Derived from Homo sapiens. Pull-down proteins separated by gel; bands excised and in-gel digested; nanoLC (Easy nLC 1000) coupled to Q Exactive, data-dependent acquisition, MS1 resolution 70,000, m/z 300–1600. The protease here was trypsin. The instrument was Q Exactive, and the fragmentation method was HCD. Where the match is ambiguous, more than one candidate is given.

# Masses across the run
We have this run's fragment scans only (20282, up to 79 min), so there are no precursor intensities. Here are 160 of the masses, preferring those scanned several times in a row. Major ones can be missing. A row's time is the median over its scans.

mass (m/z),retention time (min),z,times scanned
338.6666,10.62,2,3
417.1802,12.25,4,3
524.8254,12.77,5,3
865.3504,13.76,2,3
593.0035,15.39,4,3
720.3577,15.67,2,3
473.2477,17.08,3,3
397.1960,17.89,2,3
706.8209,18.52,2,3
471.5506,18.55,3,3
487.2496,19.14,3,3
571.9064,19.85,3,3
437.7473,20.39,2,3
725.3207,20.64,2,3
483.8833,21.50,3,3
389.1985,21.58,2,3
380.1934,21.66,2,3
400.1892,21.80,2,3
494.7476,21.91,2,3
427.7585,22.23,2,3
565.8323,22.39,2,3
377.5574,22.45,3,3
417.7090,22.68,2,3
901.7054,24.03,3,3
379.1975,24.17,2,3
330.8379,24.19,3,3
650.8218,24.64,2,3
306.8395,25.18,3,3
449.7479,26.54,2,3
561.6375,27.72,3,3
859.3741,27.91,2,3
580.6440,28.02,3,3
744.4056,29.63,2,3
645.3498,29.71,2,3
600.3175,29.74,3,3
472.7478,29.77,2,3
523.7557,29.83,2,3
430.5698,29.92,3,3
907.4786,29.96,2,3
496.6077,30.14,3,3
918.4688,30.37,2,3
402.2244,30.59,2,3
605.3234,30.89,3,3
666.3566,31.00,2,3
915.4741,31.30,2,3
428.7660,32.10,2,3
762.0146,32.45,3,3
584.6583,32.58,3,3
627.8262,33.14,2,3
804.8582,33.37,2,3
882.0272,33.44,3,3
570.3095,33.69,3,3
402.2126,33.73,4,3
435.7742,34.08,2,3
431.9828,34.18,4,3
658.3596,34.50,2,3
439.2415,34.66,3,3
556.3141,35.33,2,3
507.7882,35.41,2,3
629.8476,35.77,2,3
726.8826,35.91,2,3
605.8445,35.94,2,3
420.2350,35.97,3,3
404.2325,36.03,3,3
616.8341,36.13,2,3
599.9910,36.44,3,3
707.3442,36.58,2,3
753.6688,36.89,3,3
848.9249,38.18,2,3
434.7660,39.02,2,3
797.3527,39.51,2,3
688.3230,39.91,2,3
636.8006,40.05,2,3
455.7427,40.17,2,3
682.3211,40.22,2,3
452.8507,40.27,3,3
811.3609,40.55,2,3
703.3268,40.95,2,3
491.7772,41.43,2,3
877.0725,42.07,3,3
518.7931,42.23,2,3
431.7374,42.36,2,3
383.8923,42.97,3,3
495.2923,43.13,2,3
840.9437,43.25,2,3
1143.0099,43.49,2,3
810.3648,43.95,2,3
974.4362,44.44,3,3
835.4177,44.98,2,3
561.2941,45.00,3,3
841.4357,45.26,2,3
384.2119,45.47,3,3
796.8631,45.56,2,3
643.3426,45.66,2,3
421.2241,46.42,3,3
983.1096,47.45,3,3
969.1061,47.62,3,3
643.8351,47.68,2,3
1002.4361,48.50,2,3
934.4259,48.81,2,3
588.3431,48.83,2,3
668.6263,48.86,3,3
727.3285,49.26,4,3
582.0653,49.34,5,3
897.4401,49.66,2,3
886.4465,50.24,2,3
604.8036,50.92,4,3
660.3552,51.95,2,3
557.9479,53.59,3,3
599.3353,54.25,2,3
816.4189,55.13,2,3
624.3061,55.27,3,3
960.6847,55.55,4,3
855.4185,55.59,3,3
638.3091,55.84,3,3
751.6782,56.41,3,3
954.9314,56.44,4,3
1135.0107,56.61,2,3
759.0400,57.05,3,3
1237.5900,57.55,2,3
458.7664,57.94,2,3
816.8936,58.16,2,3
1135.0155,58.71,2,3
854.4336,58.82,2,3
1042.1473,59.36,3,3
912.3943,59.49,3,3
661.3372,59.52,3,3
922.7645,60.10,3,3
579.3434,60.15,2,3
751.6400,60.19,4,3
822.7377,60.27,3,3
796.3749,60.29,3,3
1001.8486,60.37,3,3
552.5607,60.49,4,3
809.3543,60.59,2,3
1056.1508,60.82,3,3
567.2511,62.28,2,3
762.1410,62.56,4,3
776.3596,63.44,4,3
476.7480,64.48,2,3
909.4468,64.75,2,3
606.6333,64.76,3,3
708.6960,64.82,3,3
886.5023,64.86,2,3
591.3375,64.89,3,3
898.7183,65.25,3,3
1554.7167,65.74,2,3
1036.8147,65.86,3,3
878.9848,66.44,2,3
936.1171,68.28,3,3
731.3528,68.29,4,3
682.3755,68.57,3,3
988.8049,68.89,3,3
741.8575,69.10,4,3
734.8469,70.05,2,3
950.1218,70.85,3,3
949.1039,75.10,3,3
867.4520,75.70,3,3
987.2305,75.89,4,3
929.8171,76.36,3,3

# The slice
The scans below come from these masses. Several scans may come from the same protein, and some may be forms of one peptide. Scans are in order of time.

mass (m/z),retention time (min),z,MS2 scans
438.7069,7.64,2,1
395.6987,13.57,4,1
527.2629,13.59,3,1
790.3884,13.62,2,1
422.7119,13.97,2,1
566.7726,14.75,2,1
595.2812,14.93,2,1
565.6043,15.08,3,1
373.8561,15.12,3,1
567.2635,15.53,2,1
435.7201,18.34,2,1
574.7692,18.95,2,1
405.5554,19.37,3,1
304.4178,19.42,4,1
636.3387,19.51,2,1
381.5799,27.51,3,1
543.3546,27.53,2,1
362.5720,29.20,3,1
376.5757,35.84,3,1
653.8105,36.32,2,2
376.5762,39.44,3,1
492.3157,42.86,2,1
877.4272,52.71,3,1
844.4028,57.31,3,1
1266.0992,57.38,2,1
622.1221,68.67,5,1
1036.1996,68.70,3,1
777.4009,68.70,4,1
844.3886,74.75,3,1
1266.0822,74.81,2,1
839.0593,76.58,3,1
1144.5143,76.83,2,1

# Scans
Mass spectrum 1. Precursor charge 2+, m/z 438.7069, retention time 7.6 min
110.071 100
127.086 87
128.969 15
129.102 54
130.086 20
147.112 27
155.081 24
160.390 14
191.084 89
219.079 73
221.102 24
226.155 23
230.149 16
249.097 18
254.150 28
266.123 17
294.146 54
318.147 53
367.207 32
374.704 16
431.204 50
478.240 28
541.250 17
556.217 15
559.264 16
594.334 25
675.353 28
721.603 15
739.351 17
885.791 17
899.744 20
Top hit: M(ox)AVQHM(ox)K
Est. probability: 99%
Labelled peaks:
110.071 → imm. H
129.102 → y1-H2O
130.086 → y1-NH3
147.112 → y1
155.081 → b2-CH4SO
191.084 → a2
219.079 → b2
230.149 → y2-CH4SO
254.150 → b3-CH4SO
266.123 → int. QH
294.146 → y2
318.147 → b3
367.207 → y3-CH4SO
431.204 → y3
541.250 → y4-H2O
559.264 → y4
594.334 → y5-CH4SO

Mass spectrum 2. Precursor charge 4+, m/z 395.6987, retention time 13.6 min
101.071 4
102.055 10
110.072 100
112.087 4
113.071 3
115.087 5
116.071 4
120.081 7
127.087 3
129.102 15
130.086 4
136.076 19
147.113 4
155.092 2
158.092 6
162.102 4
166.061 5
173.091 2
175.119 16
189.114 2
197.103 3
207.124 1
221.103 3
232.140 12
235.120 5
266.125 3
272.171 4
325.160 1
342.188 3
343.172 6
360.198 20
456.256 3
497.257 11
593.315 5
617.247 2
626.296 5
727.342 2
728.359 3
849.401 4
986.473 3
Top hit: PHGRLEYTEHQGR
Est. probability: 99%
Labelled peaks:
101.071 → imm. Q
102.055 → imm. E
110.072 → imm. H
112.087 → imm. R-NH3
136.076 → imm. Y
158.092 → y1-NH3
175.119 → y1
207.124 → a2
232.140 → y2
235.120 → b2
266.125 → int. HQ
342.188 → y3-H2O
343.172 → y3-NH3
360.198 → y3
456.256 → int. GRLE
497.257 → y4
626.296 → y5
727.342 → y6

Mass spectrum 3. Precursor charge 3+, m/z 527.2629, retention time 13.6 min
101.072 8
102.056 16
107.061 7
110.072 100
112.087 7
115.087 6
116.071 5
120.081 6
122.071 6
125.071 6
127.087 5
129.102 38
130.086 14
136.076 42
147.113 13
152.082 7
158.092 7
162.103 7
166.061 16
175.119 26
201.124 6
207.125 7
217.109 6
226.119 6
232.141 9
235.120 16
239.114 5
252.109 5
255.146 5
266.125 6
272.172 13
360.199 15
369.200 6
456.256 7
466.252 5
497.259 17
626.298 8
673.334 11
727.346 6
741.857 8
The same neutral mass as scan 2, in a different charge state and at about the same time. The peaks in common include scan 2's b2, y1, y2, y3, y4, y5 and y6.
Top hit: PHGRLEYTEHQGR
Est. probability: 99%
Labelled peaks:
101.072 → imm. Q
102.056 → imm. E
110.072 → imm. H
112.087 → imm. R-NH3
136.076 → imm. Y
158.092 → y1-NH3
175.119 → y1
207.125 → a2
217.109 → b2-H2O
232.141 → y2
235.120 → b2
266.125 → int. HQ
360.199 → y3
456.256 → int. GRLE
497.259 → y4
626.298 → y5
673.334 → y11^2
727.346 → y6
741.857 → y12^2

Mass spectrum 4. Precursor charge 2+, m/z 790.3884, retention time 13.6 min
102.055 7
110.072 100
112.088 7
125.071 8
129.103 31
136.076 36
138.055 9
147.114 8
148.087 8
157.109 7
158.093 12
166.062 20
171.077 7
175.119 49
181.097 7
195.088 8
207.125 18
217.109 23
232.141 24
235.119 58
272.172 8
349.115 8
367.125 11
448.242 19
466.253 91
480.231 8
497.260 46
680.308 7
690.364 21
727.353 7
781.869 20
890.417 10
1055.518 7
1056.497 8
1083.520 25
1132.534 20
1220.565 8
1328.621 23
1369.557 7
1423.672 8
Same neutral mass as scan 2, at another charge and at about the same time. Shared peaks include scan 2's b2, y1, y2, y4 and y6.
Top hit: PHGRLEYTEHQGR
Est. probability: 99%
Labelled peaks:
102.055 → imm. E
110.072 → imm. H
112.088 → imm. R-NH3
136.076 → imm. Y
157.109 → y1-H2O
158.093 → y1-NH3
175.119 → y1
195.088 → int. HG
207.125 → a2
217.109 → b2-H2O
232.141 → y2
235.119 → b2
448.242 → b4
480.231 → y4-NH3
497.260 → y4
690.364 → b6
727.353 → y6
781.869 → parent-NH3^2
890.417 → y7
1083.520 → b9
1132.534 → y9
1220.565 → b10
1328.621 → y11-NH3

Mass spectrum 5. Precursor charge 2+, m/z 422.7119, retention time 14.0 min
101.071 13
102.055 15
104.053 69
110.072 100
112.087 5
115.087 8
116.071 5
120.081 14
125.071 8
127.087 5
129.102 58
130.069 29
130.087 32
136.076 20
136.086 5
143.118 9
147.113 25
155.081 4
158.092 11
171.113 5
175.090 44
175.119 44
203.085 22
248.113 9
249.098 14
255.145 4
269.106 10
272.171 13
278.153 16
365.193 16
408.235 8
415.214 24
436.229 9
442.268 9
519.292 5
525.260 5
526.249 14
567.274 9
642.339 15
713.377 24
Top hit: MAVQHMK
Est. probability: 99%
Labelled peaks:
101.071 → imm. Q
104.053 → imm. M
110.072 → imm. H
129.102 → y1-H2O
130.087 → y1-NH3
143.118 → int. AV-CO
147.113 → y1
171.113 → int. AV
175.090 → a2
203.085 → b2
269.106 → int. HM
278.153 → y2
365.193 → int. VQH
415.214 → y3
436.229 → int. AVQH
525.260 → y4-H2O
526.249 → y4-NH3
567.274 → b5
642.339 → y5
713.377 → y6

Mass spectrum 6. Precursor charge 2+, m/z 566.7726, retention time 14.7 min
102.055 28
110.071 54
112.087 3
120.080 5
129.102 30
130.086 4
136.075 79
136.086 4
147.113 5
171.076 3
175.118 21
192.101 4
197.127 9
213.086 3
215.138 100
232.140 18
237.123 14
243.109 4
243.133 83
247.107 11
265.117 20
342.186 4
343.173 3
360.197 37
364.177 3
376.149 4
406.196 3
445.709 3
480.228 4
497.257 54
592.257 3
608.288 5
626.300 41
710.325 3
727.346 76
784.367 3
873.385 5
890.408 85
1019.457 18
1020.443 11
Relative to scan 4, this peptide measures about 447.23 Da lighter. Recurring here: scan 4's y1, y2, y4, y6 and y7. Moved by the same mass: that scan's b6 to 243.133 (b2 here).
Top hit: LEYTEHQGR
Est. probability: 99%
Labelled peaks:
102.055 → imm. E
110.071 → imm. H
112.087 → imm. R-NH3
136.075 → imm. Y
175.118 → y1
215.138 → a2
232.140 → y2
237.123 → int. YT-CO
243.133 → b2
247.107 → int. YT-H2O
265.117 → int. YT
342.186 → y3-H2O
343.173 → y3-NH3
360.197 → y3
364.177 → y6^2
406.196 → b3
445.709 → y7^2
480.228 → y4-NH3
497.257 → y4
608.288 → y5-H2O
626.300 → y5
710.325 → y6-NH3
727.346 → y6
873.385 → y7-NH3
890.408 → y7
1019.457 → y8

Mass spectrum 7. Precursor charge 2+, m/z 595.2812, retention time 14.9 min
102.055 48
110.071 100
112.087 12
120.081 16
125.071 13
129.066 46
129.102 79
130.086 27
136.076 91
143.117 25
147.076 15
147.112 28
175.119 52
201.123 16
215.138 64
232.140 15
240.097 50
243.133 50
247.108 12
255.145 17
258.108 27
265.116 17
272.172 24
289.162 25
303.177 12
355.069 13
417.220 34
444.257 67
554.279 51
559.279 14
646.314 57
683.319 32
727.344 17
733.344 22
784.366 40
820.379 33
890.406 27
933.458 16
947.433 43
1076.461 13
Top hit: not identified

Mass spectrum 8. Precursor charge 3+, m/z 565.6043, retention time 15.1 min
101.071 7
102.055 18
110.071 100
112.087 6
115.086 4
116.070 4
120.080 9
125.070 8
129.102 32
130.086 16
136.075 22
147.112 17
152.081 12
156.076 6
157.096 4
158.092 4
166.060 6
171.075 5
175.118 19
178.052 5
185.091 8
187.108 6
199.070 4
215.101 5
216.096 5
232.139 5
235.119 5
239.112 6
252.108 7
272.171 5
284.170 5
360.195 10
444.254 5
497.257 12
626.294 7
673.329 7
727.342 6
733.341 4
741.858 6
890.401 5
Compared with scan 3, this peptide measures about 115.02 Da heavier. Shared peaks include scan 3's y1, y2, y3, y4, y5, y6, y11^2 and y12^2.
Top hit: DPHGRLEYTEHQGR
Est. probability: 99%
Labelled peaks:
101.071 → imm. Q
102.055 → imm. E
110.071 → imm. H
112.087 → imm. R-NH3
136.075 → imm. Y
158.092 → y1-NH3
175.118 → y1
185.091 → a2
232.139 → y2
235.119 → int. PH
360.195 → y3
497.257 → y4
626.294 → y5
673.329 → y11^2
727.342 → y6
733.341 → y12-NH3^2
741.858 → y12^2
890.401 → y7

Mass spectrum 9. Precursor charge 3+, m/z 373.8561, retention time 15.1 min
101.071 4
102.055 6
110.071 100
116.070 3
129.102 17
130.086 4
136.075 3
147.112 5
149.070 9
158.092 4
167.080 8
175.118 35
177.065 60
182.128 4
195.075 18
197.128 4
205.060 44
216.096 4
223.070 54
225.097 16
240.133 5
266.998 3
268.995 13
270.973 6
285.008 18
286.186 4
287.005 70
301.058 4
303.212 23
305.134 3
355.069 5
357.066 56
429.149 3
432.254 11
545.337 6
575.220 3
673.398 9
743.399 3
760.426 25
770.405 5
Top hit: EAHSQIEKR and a sodium ion in place of a proton (+21.982 Da), position not fixed by the fragments
Est. probability: 90%
Labelled peaks:
101.071 → imm. Q
102.055 → imm. E
110.071 → imm. H
158.092 → y1-NH3
175.118 → y1
195.075 → a2
205.060 → b2-H2O
216.096 → int. SQ
223.070 → b2
225.097 → int. HS
286.186 → y2-NH3
303.212 → y2
429.149 → b4-H2O
432.254 → y3
545.337 → y4
575.220 → b5
673.398 → y5
743.399 → y6-NH3
760.426 → y6

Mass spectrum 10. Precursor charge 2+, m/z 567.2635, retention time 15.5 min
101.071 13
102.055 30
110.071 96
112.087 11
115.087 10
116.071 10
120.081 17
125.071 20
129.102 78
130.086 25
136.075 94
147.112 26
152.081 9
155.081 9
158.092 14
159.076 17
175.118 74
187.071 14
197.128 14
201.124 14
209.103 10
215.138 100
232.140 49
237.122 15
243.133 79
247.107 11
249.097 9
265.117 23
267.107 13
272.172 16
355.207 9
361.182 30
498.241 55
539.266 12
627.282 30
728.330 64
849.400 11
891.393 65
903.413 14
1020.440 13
Relative to scan 6, the neutral mass is about 0.98 Da heavier. Shared peaks include scan 6's b2, y1 and y2. Moved by the same mass: scan 6's y3 to 361.182, y4 to 498.241, y5 to 627.282, y6 to 728.330, y7 to 891.393.
Top hit: LEYTEHQ(deam)GR
Est. probability: 99%
Labelled peaks:
102.055 → imm. E
110.071 → imm. H
112.087 → imm. R-NH3
136.075 → imm. Y
158.092 → y1-NH3
159.076 → int. Q(deam)G-CO
175.118 → y1
187.071 → int. Q(deam)G
215.138 → a2
232.140 → y2
237.122 → int. YT-CO
243.133 → b2
247.107 → int. YT-H2O
249.097 → int. EH-H2O
265.117 → int. YT
267.107 → int. EH
361.182 → y3
498.241 → y4
627.282 → y5
728.330 → y6
891.393 → y7
1020.440 → y8

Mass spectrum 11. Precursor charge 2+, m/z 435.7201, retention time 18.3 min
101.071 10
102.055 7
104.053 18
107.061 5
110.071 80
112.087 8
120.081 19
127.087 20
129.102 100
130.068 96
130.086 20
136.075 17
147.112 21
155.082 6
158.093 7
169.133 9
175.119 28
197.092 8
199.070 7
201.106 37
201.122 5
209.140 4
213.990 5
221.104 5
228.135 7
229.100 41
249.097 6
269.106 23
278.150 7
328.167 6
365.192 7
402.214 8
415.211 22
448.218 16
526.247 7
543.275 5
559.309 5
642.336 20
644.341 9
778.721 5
Against scan 5, this peptide measures about 26.02 Da heavier. The peaks in common include that scan's y1, y2, y3 and y5. Shifted by that mass: scan 5's b2 to 229.100.
Top hit: (+26)-MAVQHMK
Est. probability: 85%
Labelled peaks:
101.071 → imm. Q
104.053 → imm. M
110.071 → imm. H
129.102 → y1-H2O
130.068 → a1
130.086 → y1-NH3
147.112 → y1
201.106 → a2
228.135 → int. VQ
229.100 → b2
269.106 → int. HM
278.150 → y2
328.167 → b3
365.192 → int. VQH
415.211 → y3
526.247 → y4-NH3
642.336 → y5

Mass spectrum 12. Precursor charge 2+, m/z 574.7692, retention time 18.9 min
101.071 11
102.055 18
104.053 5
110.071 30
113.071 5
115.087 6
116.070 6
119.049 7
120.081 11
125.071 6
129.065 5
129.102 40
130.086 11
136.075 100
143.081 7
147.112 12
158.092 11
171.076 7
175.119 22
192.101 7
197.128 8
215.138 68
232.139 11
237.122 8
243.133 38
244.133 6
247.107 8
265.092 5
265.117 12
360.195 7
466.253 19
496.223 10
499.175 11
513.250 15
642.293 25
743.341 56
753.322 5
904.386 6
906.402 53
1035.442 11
Compared with scan 6, the neutral mass is about 15.99 Da heavier. Shared peaks include that scan's b2, y1, y2 and y3. Moved by the same mass: scan 6's y4 to 513.250, y5 to 642.293, y6 to 743.341, y7 to 906.402, y8 to 1035.442.
Top hit: LEYTEH(ox)QGR
Est. probability: 90%
Labelled peaks:
101.071 → imm. Q
102.055 → imm. E
110.071 → imm. H
136.075 → imm. Y
158.092 → y1-NH3
175.119 → y1
215.138 → a2
232.139 → y2
237.122 → int. YT-CO
243.133 → b2
247.107 → int. YT-H2O
265.117 → int. YT
360.195 → y3
496.223 → y4-NH3
513.250 → y4
642.293 → y5
743.341 → y6
906.402 → y7
1035.442 → y8

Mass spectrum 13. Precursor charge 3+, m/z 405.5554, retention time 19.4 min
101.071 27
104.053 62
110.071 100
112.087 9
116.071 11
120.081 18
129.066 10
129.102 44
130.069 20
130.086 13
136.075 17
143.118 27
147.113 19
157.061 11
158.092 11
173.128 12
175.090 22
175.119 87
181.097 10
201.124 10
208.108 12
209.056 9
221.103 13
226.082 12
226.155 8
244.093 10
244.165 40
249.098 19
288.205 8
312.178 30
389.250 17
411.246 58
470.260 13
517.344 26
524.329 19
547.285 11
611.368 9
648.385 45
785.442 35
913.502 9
Relative to scan 5, the neutral mass is about 370.24 Da heavier. Shifted by that mass: that scan's y1 to 517.344 (y4 here), y2 to 648.385 (y5 here), y3 to 785.442 (y6 here).
Top hit: MAVQHMKTLR
Est. probability: 99%
Labelled peaks:
101.071 → imm. Q
104.053 → imm. M
110.071 → imm. H
112.087 → imm. R-NH3
158.092 → y1-NH3
175.090 → a2
175.119 → y1
288.205 → y2
389.250 → y3
517.344 → y4
648.385 → y5
785.442 → y6
913.502 → y7

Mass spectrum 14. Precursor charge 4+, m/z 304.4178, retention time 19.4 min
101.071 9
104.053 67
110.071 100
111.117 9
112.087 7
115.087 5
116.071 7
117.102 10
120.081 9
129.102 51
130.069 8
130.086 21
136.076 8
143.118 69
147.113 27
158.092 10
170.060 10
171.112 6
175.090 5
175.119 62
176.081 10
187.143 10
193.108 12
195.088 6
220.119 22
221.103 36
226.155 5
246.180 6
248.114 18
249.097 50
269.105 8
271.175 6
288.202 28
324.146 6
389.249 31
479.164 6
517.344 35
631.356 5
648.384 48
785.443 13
The same neutral mass as scan 13, in a different charge state and at about the same time. The peaks in common include that scan's y1, y2, y3, y4, y5 and y6.
Top hit: MAVQHMKTLR
Est. probability: 99%
Labelled peaks:
101.071 → imm. Q
104.053 → imm. M
110.071 → imm. H
112.087 → imm. R-NH3
143.118 → int. AV-CO
158.092 → y1-NH3
171.112 → int. AV
175.090 → a2
175.119 → y1
269.105 → int. HM
271.175 → y2-NH3
288.202 → y2
389.249 → y3
517.344 → y4
631.356 → y5-NH3
648.384 → y5
785.443 → y6

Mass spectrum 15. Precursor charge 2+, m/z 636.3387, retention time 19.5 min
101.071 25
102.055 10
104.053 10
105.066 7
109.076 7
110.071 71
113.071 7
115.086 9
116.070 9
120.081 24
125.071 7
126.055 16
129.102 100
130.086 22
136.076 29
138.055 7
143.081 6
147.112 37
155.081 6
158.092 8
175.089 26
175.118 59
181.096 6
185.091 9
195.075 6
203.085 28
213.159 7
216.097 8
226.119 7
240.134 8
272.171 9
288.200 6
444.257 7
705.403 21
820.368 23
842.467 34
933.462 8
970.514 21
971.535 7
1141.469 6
Relative to scan 13, this peptide measures about 57.02 Da heavier. The peaks in common include that scan's y1 and y2. Shifted by that mass: scan 13's y5 to 705.403, y6 to 842.467, y7 to 970.514.
Top hit: MAVQHMK(cam)TLR
Est. probability: 70%
Labelled peaks:
101.071 → imm. Q
104.053 → imm. M
110.071 → imm. H
158.092 → y1-NH3
175.089 → a2
175.118 → y1
203.085 → b2
288.200 → y2
705.403 → y5
842.467 → y6
970.514 → y7

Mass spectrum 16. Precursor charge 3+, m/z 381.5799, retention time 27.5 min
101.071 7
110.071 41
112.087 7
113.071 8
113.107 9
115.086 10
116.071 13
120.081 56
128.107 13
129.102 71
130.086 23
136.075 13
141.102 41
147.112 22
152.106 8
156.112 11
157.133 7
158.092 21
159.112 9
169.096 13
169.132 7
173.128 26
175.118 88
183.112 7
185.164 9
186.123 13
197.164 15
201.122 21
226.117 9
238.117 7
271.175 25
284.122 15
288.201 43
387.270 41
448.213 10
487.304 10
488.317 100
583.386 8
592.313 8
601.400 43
Top hit: (cam)-KLDKLTVLR
Est. probability: 35%
Not ruled out: K(cam)LDKLTVLR - 25%; KLDK(cam)LTVLR - 10%; KLD(cam)KLTVLR - 5%
The peaks do not settle the modification site.
Labelled peaks for the leading candidate:
112.087 → imm. R-NH3
141.102 → b2-H2O^2
158.092 → y1-NH3
173.128 → int. TV-CO
175.118 → y1
183.112 → int. TV-H2O
186.123 → b1
201.122 → int. TV
271.175 → y2-NH3
288.201 → y2
387.270 → y3
488.317 → y4
583.386 → y5-H2O
601.400 → y5

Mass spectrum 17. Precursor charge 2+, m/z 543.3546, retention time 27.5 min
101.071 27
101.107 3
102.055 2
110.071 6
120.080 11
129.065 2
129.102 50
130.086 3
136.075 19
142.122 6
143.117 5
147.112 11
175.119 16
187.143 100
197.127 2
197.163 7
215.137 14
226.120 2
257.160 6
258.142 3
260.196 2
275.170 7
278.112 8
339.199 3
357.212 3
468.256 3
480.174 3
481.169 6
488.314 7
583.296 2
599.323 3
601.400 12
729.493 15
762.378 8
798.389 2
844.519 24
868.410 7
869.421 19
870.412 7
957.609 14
Top hit: KLDKLTVLR
Est. probability: 99%
Labelled peaks:
101.107 → a1
175.119 → y1
339.199 → b3-H2O
357.212 → b3
488.314 → y4
601.400 → y5
729.493 → y6
844.519 → y7
957.609 → y8

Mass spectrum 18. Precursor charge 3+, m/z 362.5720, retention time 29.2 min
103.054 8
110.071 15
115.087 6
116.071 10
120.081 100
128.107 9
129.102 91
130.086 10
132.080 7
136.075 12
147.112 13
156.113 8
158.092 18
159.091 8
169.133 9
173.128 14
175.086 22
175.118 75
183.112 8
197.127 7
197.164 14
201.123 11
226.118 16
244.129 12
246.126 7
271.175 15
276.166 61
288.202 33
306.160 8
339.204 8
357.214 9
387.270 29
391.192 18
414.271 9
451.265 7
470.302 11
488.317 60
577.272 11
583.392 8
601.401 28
The same neutral mass as scan 17, in a different charge state, but 2 min later. The peaks in common include scan 17's b3, y1, y4 and y5.
Top hit: KLDKLTVLR
Est. probability: 98%
Labelled peaks:
158.092 → y1-NH3
175.118 → y1
271.175 → y2-NH3
288.202 → y2
339.204 → b3-H2O
357.214 → b3
387.270 → y3
470.302 → y4-H2O
488.317 → y4
583.392 → y5-H2O
601.401 → y5

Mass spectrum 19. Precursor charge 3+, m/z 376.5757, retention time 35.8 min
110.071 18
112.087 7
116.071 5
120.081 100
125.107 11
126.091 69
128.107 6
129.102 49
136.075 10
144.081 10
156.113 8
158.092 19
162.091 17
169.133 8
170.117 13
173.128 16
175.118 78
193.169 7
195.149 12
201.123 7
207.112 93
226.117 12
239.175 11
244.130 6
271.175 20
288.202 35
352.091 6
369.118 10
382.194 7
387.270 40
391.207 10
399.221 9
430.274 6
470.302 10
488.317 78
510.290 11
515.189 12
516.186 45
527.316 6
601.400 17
Top hit: (ac)-KLDKLTVLR
Est. probability: 40%
Not ruled out: KLDK(ac)LTVLR - 5%
The peaks do not settle the modification site.
Labelled peaks for the leading candidate:
112.087 → imm. R-NH3
158.092 → y1-NH3
175.118 → y1
271.175 → y2-NH3
288.202 → y2
382.194 → b3-NH3
387.270 → y3
399.221 → b3
470.302 → y4-H2O
488.317 → y4
510.290 → b4-NH3
527.316 → b4
601.400 → y5

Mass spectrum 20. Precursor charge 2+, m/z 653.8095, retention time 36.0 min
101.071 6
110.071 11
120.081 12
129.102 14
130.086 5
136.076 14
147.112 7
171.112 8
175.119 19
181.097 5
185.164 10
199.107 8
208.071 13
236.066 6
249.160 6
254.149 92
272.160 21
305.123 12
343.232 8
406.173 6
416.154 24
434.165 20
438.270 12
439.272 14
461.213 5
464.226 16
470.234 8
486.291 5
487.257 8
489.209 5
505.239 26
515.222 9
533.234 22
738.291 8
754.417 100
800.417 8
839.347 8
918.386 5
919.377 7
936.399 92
Top hit: ASLVPTC(cam)NAMSR
Est. probability: 90%
Labelled peaks:
175.119 → y1
254.149 → b3-H2O
272.160 → b3
464.226 → y4
839.347 → y7
918.386 → y8-H2O
919.377 → y8-NH3
936.399 → y8

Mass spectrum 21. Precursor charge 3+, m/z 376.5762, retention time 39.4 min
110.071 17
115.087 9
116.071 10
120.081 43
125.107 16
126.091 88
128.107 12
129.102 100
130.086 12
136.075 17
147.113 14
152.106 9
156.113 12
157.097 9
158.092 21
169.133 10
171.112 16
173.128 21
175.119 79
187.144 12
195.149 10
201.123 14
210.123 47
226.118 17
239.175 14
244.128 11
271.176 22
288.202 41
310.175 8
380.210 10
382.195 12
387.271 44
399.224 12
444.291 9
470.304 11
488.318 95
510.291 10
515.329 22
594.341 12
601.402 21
Compared with scan 17, the neutral mass is about 42.01 Da heavier. Recurring here: scan 17's y1, y4 and y5. Moved by the same mass: scan 17's b3 to 399.224.
Top hit: (ac)-KLDKLTVLR
Est. probability: 80%
Labelled peaks:
158.092 → y1-NH3
171.112 → b1
175.119 → y1
271.176 → y2-NH3
288.202 → y2
382.195 → b3-NH3
387.271 → y3
399.224 → b3
470.304 → y4-H2O
488.318 → y4
510.291 → b4-NH3
601.402 → y5

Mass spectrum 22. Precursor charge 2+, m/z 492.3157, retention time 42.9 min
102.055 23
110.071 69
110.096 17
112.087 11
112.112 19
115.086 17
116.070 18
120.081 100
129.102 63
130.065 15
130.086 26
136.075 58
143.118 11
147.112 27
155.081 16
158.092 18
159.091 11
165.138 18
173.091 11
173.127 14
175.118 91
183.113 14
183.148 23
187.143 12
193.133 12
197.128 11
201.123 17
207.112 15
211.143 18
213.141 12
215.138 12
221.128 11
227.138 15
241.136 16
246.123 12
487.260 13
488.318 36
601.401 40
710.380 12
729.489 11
Compared with scan 18, the neutral mass is about 102.08 Da lighter. The peaks in common include scan 18's y1, y4 and y5.
Top hit: (+26)-LDKLTVLR
Est. probability: 90%
Labelled peaks:
112.087 → imm. R-NH3
112.112 → a1
158.092 → y1-NH3
175.118 → y1
227.138 → a2
488.318 → y4
601.401 → y5
729.489 → y6

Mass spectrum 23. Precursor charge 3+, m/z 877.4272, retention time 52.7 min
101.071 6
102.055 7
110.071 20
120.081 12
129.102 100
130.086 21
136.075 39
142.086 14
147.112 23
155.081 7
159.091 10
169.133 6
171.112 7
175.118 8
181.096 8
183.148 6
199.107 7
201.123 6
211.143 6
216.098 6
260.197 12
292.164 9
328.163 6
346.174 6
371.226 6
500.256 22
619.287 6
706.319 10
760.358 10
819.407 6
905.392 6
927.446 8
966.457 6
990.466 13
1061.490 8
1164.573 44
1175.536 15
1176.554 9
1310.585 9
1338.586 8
Top hit: RGATNPYTEANYKPTFLSDDELK
Est. probability: 99%
Labelled peaks:
102.055 → imm. E
120.081 → imm. F
129.102 → y1-H2O
130.086 → y1-NH3
136.075 → imm. Y
147.112 → y1
171.112 → int. PT-CO
181.096 → int. PT-H2O
199.107 → int. PT
201.123 → int. LS
216.098 → int. TN
260.197 → y2
292.164 → int. YK
328.163 → int. PTF-H2O
346.174 → int. PTF
371.226 → y3-H2O
500.256 → b5
619.287 → y5
706.319 → y6
819.407 → y7
927.446 → y16-NH3^2
990.466 → b9
1061.490 → b10
1164.573 → y10
1175.536 → b11
1338.586 → b12

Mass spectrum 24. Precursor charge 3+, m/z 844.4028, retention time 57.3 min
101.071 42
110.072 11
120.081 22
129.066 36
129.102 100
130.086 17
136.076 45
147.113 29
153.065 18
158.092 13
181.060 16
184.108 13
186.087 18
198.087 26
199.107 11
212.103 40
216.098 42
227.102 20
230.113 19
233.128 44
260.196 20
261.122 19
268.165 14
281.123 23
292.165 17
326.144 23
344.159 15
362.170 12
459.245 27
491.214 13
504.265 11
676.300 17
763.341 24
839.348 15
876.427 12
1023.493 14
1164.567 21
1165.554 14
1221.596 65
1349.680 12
Top hit: GATNPYTEANYKPTFLSD(cam)DELK
Est. probability: 70%
Labelled peaks:
101.071 → a2
120.081 → imm. F
129.066 → b2
129.102 → y1-H2O
130.086 → y1-NH3
136.076 → imm. Y
147.113 → y1
158.092 → int. AN-CO
186.087 → int. AN
198.087 → int. TN-H2O
199.107 → int. PT
212.103 → b3-H2O
216.098 → int. TN
230.113 → b3
233.128 → int. PY-CO
260.196 → y2
261.122 → int. PY
292.165 → int. YK
326.144 → b4-H2O
344.159 → b4
362.170 → int. PYT
491.214 → int. PYTE
504.265 → y4
763.341 → y6
876.427 → y7
1023.493 → y8
1221.596 → y10
1349.680 → y11

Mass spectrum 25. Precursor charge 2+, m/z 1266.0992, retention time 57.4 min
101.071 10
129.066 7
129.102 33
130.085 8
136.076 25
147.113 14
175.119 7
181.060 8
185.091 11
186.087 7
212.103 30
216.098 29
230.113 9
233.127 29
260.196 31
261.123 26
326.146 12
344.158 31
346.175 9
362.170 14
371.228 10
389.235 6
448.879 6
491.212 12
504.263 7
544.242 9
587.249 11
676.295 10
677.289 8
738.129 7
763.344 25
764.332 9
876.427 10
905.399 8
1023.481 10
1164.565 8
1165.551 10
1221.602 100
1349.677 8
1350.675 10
Top hit: GATNPYTEANYKPTFLSD(cam)DELK
Est. probability: 70%
Labelled peaks:
101.071 → a2
129.066 → b2
129.102 → y1-H2O
130.085 → y1-NH3
136.076 → imm. Y
147.113 → y1
186.087 → int. AN
212.103 → b3-H2O
216.098 → int. TN
230.113 → b3
233.127 → int. PY-CO
260.196 → y2
261.123 → int. PY
326.146 → b4-H2O
344.158 → b4
346.175 → int. PTF
362.170 → int. PYT
371.228 → y3-H2O
389.235 → y3
491.212 → int. PYTE
504.263 → y4
587.249 → b6-NH3
676.295 → int. PYTEAN
763.344 → y6
876.427 → y7
905.399 → b9
1023.481 → y8
1221.602 → y10
1349.677 → y11
1350.675 → y11 13C

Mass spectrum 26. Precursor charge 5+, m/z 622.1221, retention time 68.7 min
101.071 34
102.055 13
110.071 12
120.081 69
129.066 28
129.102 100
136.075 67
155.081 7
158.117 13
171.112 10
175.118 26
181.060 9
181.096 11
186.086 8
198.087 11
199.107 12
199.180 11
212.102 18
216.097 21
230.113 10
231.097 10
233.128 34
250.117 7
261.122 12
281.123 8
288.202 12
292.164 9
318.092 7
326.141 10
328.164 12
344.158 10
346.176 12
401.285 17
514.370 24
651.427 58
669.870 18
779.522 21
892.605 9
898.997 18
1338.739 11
Top hit: GATNPYTEANYKPTFLSDDELKHLILR
Est. probability: 90%
Labelled peaks:
101.071 → a2
102.055 → imm. E
110.071 → imm. H
120.081 → imm. F
129.066 → b2
136.075 → imm. Y
171.112 → int. PT-CO
175.118 → y1
181.096 → int. PT-H2O
186.086 → int. AN
198.087 → int. TN-H2O
199.107 → int. PT
212.102 → b3-H2O
216.097 → int. TN
230.113 → b3
231.097 → int. TE
233.128 → int. PY-CO
261.122 → int. PY
288.202 → y2
292.164 → int. YK
318.092 → int. SDD
326.141 → b4-H2O
328.164 → int. PTF-H2O
344.158 → b4
346.176 → int. PTF
401.285 → y3
514.370 → y4
651.427 → y5
669.870 → y11^2
779.522 → y6
892.605 → y7
898.997 → y15^2
1338.739 → y11

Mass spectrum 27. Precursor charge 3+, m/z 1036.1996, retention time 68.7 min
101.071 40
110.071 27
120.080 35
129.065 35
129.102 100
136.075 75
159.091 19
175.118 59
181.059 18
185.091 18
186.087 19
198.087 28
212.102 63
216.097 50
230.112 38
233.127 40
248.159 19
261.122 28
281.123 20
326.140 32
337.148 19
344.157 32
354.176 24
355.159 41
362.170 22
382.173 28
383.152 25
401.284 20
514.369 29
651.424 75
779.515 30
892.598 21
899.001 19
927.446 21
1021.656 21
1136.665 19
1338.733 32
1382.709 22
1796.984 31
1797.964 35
The same neutral mass as scan 26, in a different charge state and at about the same time. Shared peaks include scan 26's y1, y3, y4, y5, y6, y7, y11 and y15^2.
Top hit: GATNPYTEANYKPTFLSDDELKHLILR
Est. probability: 99%
Labelled peaks:
101.071 → a2
110.071 → imm. H
120.080 → imm. F
129.065 → b2
136.075 → imm. Y
175.118 → y1
186.087 → int. AN
198.087 → int. TN-H2O
212.102 → b3-H2O
216.097 → int. TN
230.112 → b3
233.127 → int. PY-CO
261.122 → int. PY
326.140 → b4-H2O
344.157 → b4
362.170 → int. PYT
401.284 → y3
514.369 → y4
651.424 → y5
779.515 → y6
892.598 → y7
899.001 → y15^2
1021.656 → y8
1136.665 → y9
1338.733 → y11
1796.984 → y15

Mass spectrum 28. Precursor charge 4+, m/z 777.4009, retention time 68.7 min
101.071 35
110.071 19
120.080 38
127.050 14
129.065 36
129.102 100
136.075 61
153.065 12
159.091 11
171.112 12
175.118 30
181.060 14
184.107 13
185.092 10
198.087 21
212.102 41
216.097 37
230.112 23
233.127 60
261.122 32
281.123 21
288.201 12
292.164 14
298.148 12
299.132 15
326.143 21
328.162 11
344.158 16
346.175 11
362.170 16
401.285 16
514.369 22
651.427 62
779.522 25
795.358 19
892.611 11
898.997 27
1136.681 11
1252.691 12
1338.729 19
The same neutral mass as scan 26, at another charge and at about the same time. Recurring here: scan 26's y2, y3, y4, y5, y6, y7, y11 and y15^2.
Top hit: GATNPYTEANYKPTFLSDDELKHLILR
Est. probability: 99%
Labelled peaks:
101.071 → a2
110.071 → imm. H
120.080 → imm. F
129.065 → b2
136.075 → imm. Y
175.118 → y1
198.087 → int. TN-H2O
212.102 → b3-H2O
216.097 → int. TN
230.112 → b3
233.127 → int. PY-CO
261.122 → int. PY
288.201 → y2
292.164 → int. YK
326.143 → b4-H2O
328.162 → int. PTF-H2O
344.158 → b4
346.175 → int. PTF
362.170 → int. PYT
401.285 → y3
514.369 → y4
651.427 → y5
779.522 → y6
892.611 → y7
898.997 → y15^2
1136.681 → y9
1338.729 → y11

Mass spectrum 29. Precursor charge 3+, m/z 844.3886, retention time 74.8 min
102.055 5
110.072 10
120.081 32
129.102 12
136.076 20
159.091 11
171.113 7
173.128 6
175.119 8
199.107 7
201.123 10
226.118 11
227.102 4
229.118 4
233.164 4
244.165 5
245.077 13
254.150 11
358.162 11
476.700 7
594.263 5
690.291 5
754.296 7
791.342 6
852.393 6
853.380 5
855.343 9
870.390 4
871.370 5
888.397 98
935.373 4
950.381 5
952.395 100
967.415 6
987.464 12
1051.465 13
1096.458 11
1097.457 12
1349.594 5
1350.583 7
Top hit: DKM(ox)NSFIDELASLVPTC(cam)NAM(ox)SR
Est. probability: 90%
Labelled peaks:
102.055 → imm. E
120.081 → imm. F
171.113 → int. PT-CO
173.128 → int. SL-CO
175.119 → y1
199.107 → int. PT
201.123 → int. SL
226.118 → b2-H2O
227.102 → b2-NH3
229.118 → int. ID
245.077 → int. DE
358.162 → int. IDE
476.700 → y8^2
594.263 → y5
754.296 → y6
791.342 → y7-CH4SO
852.393 → b7
855.343 → y7
888.397 → y8-CH4SO
935.373 → y8-NH3
950.381 → b8-NH3
952.395 → y8
967.415 → b8
987.464 → y9-CH4SO
1051.465 → y9
1096.458 → b9
1097.457 → b9 13C
1349.594 → b12-H2O
1350.583 → b12-NH3

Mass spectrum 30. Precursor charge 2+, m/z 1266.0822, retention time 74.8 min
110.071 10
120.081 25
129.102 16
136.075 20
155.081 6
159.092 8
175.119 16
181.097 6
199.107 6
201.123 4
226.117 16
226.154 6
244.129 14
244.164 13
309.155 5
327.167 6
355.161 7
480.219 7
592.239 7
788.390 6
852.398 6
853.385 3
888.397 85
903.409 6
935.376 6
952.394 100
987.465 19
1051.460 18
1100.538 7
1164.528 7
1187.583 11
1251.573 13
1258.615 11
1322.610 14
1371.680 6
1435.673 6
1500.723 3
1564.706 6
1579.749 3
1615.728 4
The same neutral mass as scan 29, at another charge and at about the same time. The peaks in common include that scan's b7, y1, y8 and y9.
Top hit: DKM(ox)NSFIDELASLVPTC(cam)NAM(ox)SR
Est. probability: 90%
Labelled peaks:
120.081 → imm. F
175.119 → y1
181.097 → int. PT-H2O
199.107 → int. PT
201.123 → int. SL
226.117 → b2-H2O
244.129 → b2
480.219 → y4
592.239 → b5
788.390 → b7-CH4SO
852.398 → b7
888.397 → y16-NH3^2
935.376 → y8-NH3
952.394 → y8
987.465 → y9-CH4SO
1051.460 → y9
1100.538 → y10-CH4SO
1164.528 → y10
1187.583 → y11-CH4SO
1251.573 → y11
1258.615 → y12-CH4SO
1322.610 → y12
1435.673 → y13
1564.706 → y14
1579.749 → b14

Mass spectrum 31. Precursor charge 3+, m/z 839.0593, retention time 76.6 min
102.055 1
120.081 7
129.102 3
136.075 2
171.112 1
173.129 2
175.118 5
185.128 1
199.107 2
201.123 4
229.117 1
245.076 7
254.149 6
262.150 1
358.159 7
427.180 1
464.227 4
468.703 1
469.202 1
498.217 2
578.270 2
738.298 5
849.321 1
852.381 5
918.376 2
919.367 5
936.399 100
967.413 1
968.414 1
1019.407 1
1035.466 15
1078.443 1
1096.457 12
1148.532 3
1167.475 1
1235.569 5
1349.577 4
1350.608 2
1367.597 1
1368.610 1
Relative to scan 29, the neutral mass is about 15.99 Da lighter. Recurring here: that scan's b7, b8, b9 and y1. Moved by the same mass, divided by the ion's charge: that scan's y5 to 578.270, y6 to 738.298, y8 to 936.399, y8^2 to 468.703, y9 to 1035.466.
Top hit: DKM(ox)NSFIDELASLVPTC(cam)NAMSR
Est. probability: 99%
Labelled peaks:
102.055 → imm. E
120.081 → imm. F
171.112 → int. PT-CO
173.129 → int. SL-CO
175.118 → y1
185.128 → int. LA
199.107 → int. PT
201.123 → int. SL
229.117 → int. ID
245.076 → int. DE
262.150 → y2
358.159 → int. IDE
464.227 → y4
468.703 → y8^2
469.202 → y8^2 13C
578.270 → y5
738.298 → y6
852.381 → b7
919.367 → y8-NH3
936.399 → y8
967.413 → b8
968.414 → b8 13C
1035.466 → y9
1078.443 → b9-H2O
1096.457 → b9
1235.569 → y11
1367.597 → b12
1368.610 → b12 13C

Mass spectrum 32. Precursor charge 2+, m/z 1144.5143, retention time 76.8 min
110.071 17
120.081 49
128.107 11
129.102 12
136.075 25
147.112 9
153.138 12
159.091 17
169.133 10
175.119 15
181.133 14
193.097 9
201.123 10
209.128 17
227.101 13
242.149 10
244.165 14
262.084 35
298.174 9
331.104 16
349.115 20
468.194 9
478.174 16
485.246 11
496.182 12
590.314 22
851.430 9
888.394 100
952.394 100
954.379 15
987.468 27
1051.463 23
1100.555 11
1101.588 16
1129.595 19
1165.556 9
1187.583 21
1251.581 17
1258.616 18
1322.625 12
Compared with scan 29, this peptide measures about 243.13 Da lighter. Shared peaks include scan 29's y1, y8 and y9.
Top hit: M(ox)NSFIDELASLVPTC(cam)NAM(ox)SR
Est. probability: 90%
Labelled peaks:
120.081 → imm. F
175.119 → y1
262.084 → b2
298.174 → int. VPT
331.104 → b3-H2O
349.115 → b3
478.174 → b4-H2O
496.182 → b4
888.394 → y8-CH4SO
952.394 → y8
987.468 → y9-CH4SO
1051.463 → y9
1100.555 → y10-CH4SO
1187.583 → y11-CH4SO
1251.581 → y11
1258.616 → y12-CH4SO
1322.625 → y12

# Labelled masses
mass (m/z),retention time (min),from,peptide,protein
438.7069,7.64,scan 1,M(ox)AVQHM(ox)K,BMAL1
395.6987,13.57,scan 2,PHGRLEYTEHQGR,BMAL1
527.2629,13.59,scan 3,PHGRLEYTEHQGR,BMAL1
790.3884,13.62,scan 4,PHGRLEYTEHQGR,BMAL1
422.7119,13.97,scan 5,MAVQHMK,BMAL1
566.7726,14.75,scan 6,LEYTEHQGR,BMAL1
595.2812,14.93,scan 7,unlabelled,-
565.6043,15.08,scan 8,DPHGRLEYTEHQGR,BMAL1
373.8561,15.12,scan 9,"EAHSQIEKR, carrying a sodium ion in place of a proton (+21.982 Da) at an undetermined site",BMAL1
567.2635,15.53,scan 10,LEYTEHQ(deam)GR,BMAL1
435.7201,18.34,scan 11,(+26)-MAVQHMK,BMAL1
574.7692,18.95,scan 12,LEYTEH(ox)QGR,BMAL1
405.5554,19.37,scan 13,MAVQHMKTLR,BMAL1
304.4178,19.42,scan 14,MAVQHMKTLR,BMAL1
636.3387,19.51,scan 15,MAVQHMK(cam)TLR (uncertain),"BMAL1, if the peptide is right"
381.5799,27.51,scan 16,(cam)-KLDKLTVLR (only a guess),"BMAL1 (or a close relative), if the peptide is right"
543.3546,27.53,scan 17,KLDKLTVLR,BMAL1 (or a close relative)
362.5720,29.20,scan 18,KLDKLTVLR,BMAL1 (or a close relative)
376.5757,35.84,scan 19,(ac)-KLDKLTVLR (only a guess),"BMAL1 (or a close relative), if the peptide is right"
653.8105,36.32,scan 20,ASLVPTC(cam)NAMSR,BMAL1
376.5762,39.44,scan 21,(ac)-KLDKLTVLR (uncertain),"BMAL1 (or a close relative), if the peptide is right"
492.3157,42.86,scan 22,(+26)-LDKLTVLR,BMAL1 (or a close relative)
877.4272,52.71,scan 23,RGATNPYTEANYKPTFLSDDELK,BMAL1
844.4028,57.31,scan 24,GATNPYTEANYKPTFLSD(cam)DELK (uncertain),"BMAL1, if the peptide is right"
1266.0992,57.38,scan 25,GATNPYTEANYKPTFLSD(cam)DELK (uncertain),"BMAL1, if the peptide is right"
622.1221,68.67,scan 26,GATNPYTEANYKPTFLSDDELKHLILR,BMAL1
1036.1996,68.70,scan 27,GATNPYTEANYKPTFLSDDELKHLILR,BMAL1
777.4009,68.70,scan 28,GATNPYTEANYKPTFLSDDELKHLILR,BMAL1
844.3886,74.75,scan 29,DKM(ox)NSFIDELASLVPTC(cam)NAM(ox)SR,BMAL1
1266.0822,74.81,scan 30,DKM(ox)NSFIDELASLVPTC(cam)NAM(ox)SR,BMAL1
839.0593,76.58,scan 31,DKM(ox)NSFIDELASLVPTC(cam)NAMSR,BMAL1
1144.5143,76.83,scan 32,M(ox)NSFIDELASLVPTC(cam)NAM(ox)SR,BMAL1

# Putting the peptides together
- Scans 1, 2, 3, 4, 5, 6, 8, 9, 10, 11, 12, 13, 14, 17, 18, 20, 22, 23, 26, 27, 28, 29, 30, 31 and 32: 13 peptides of Basic helix-loop-helix ARNT-like protein 1 (BMAL1, O00327). These scans cover residues 56-69, 75-83 and 86-153 of its 626 residues. 2 of the peptides could also come from a close relative. Scans 15, 16, 19, 21, 24 and 25 may belong here too.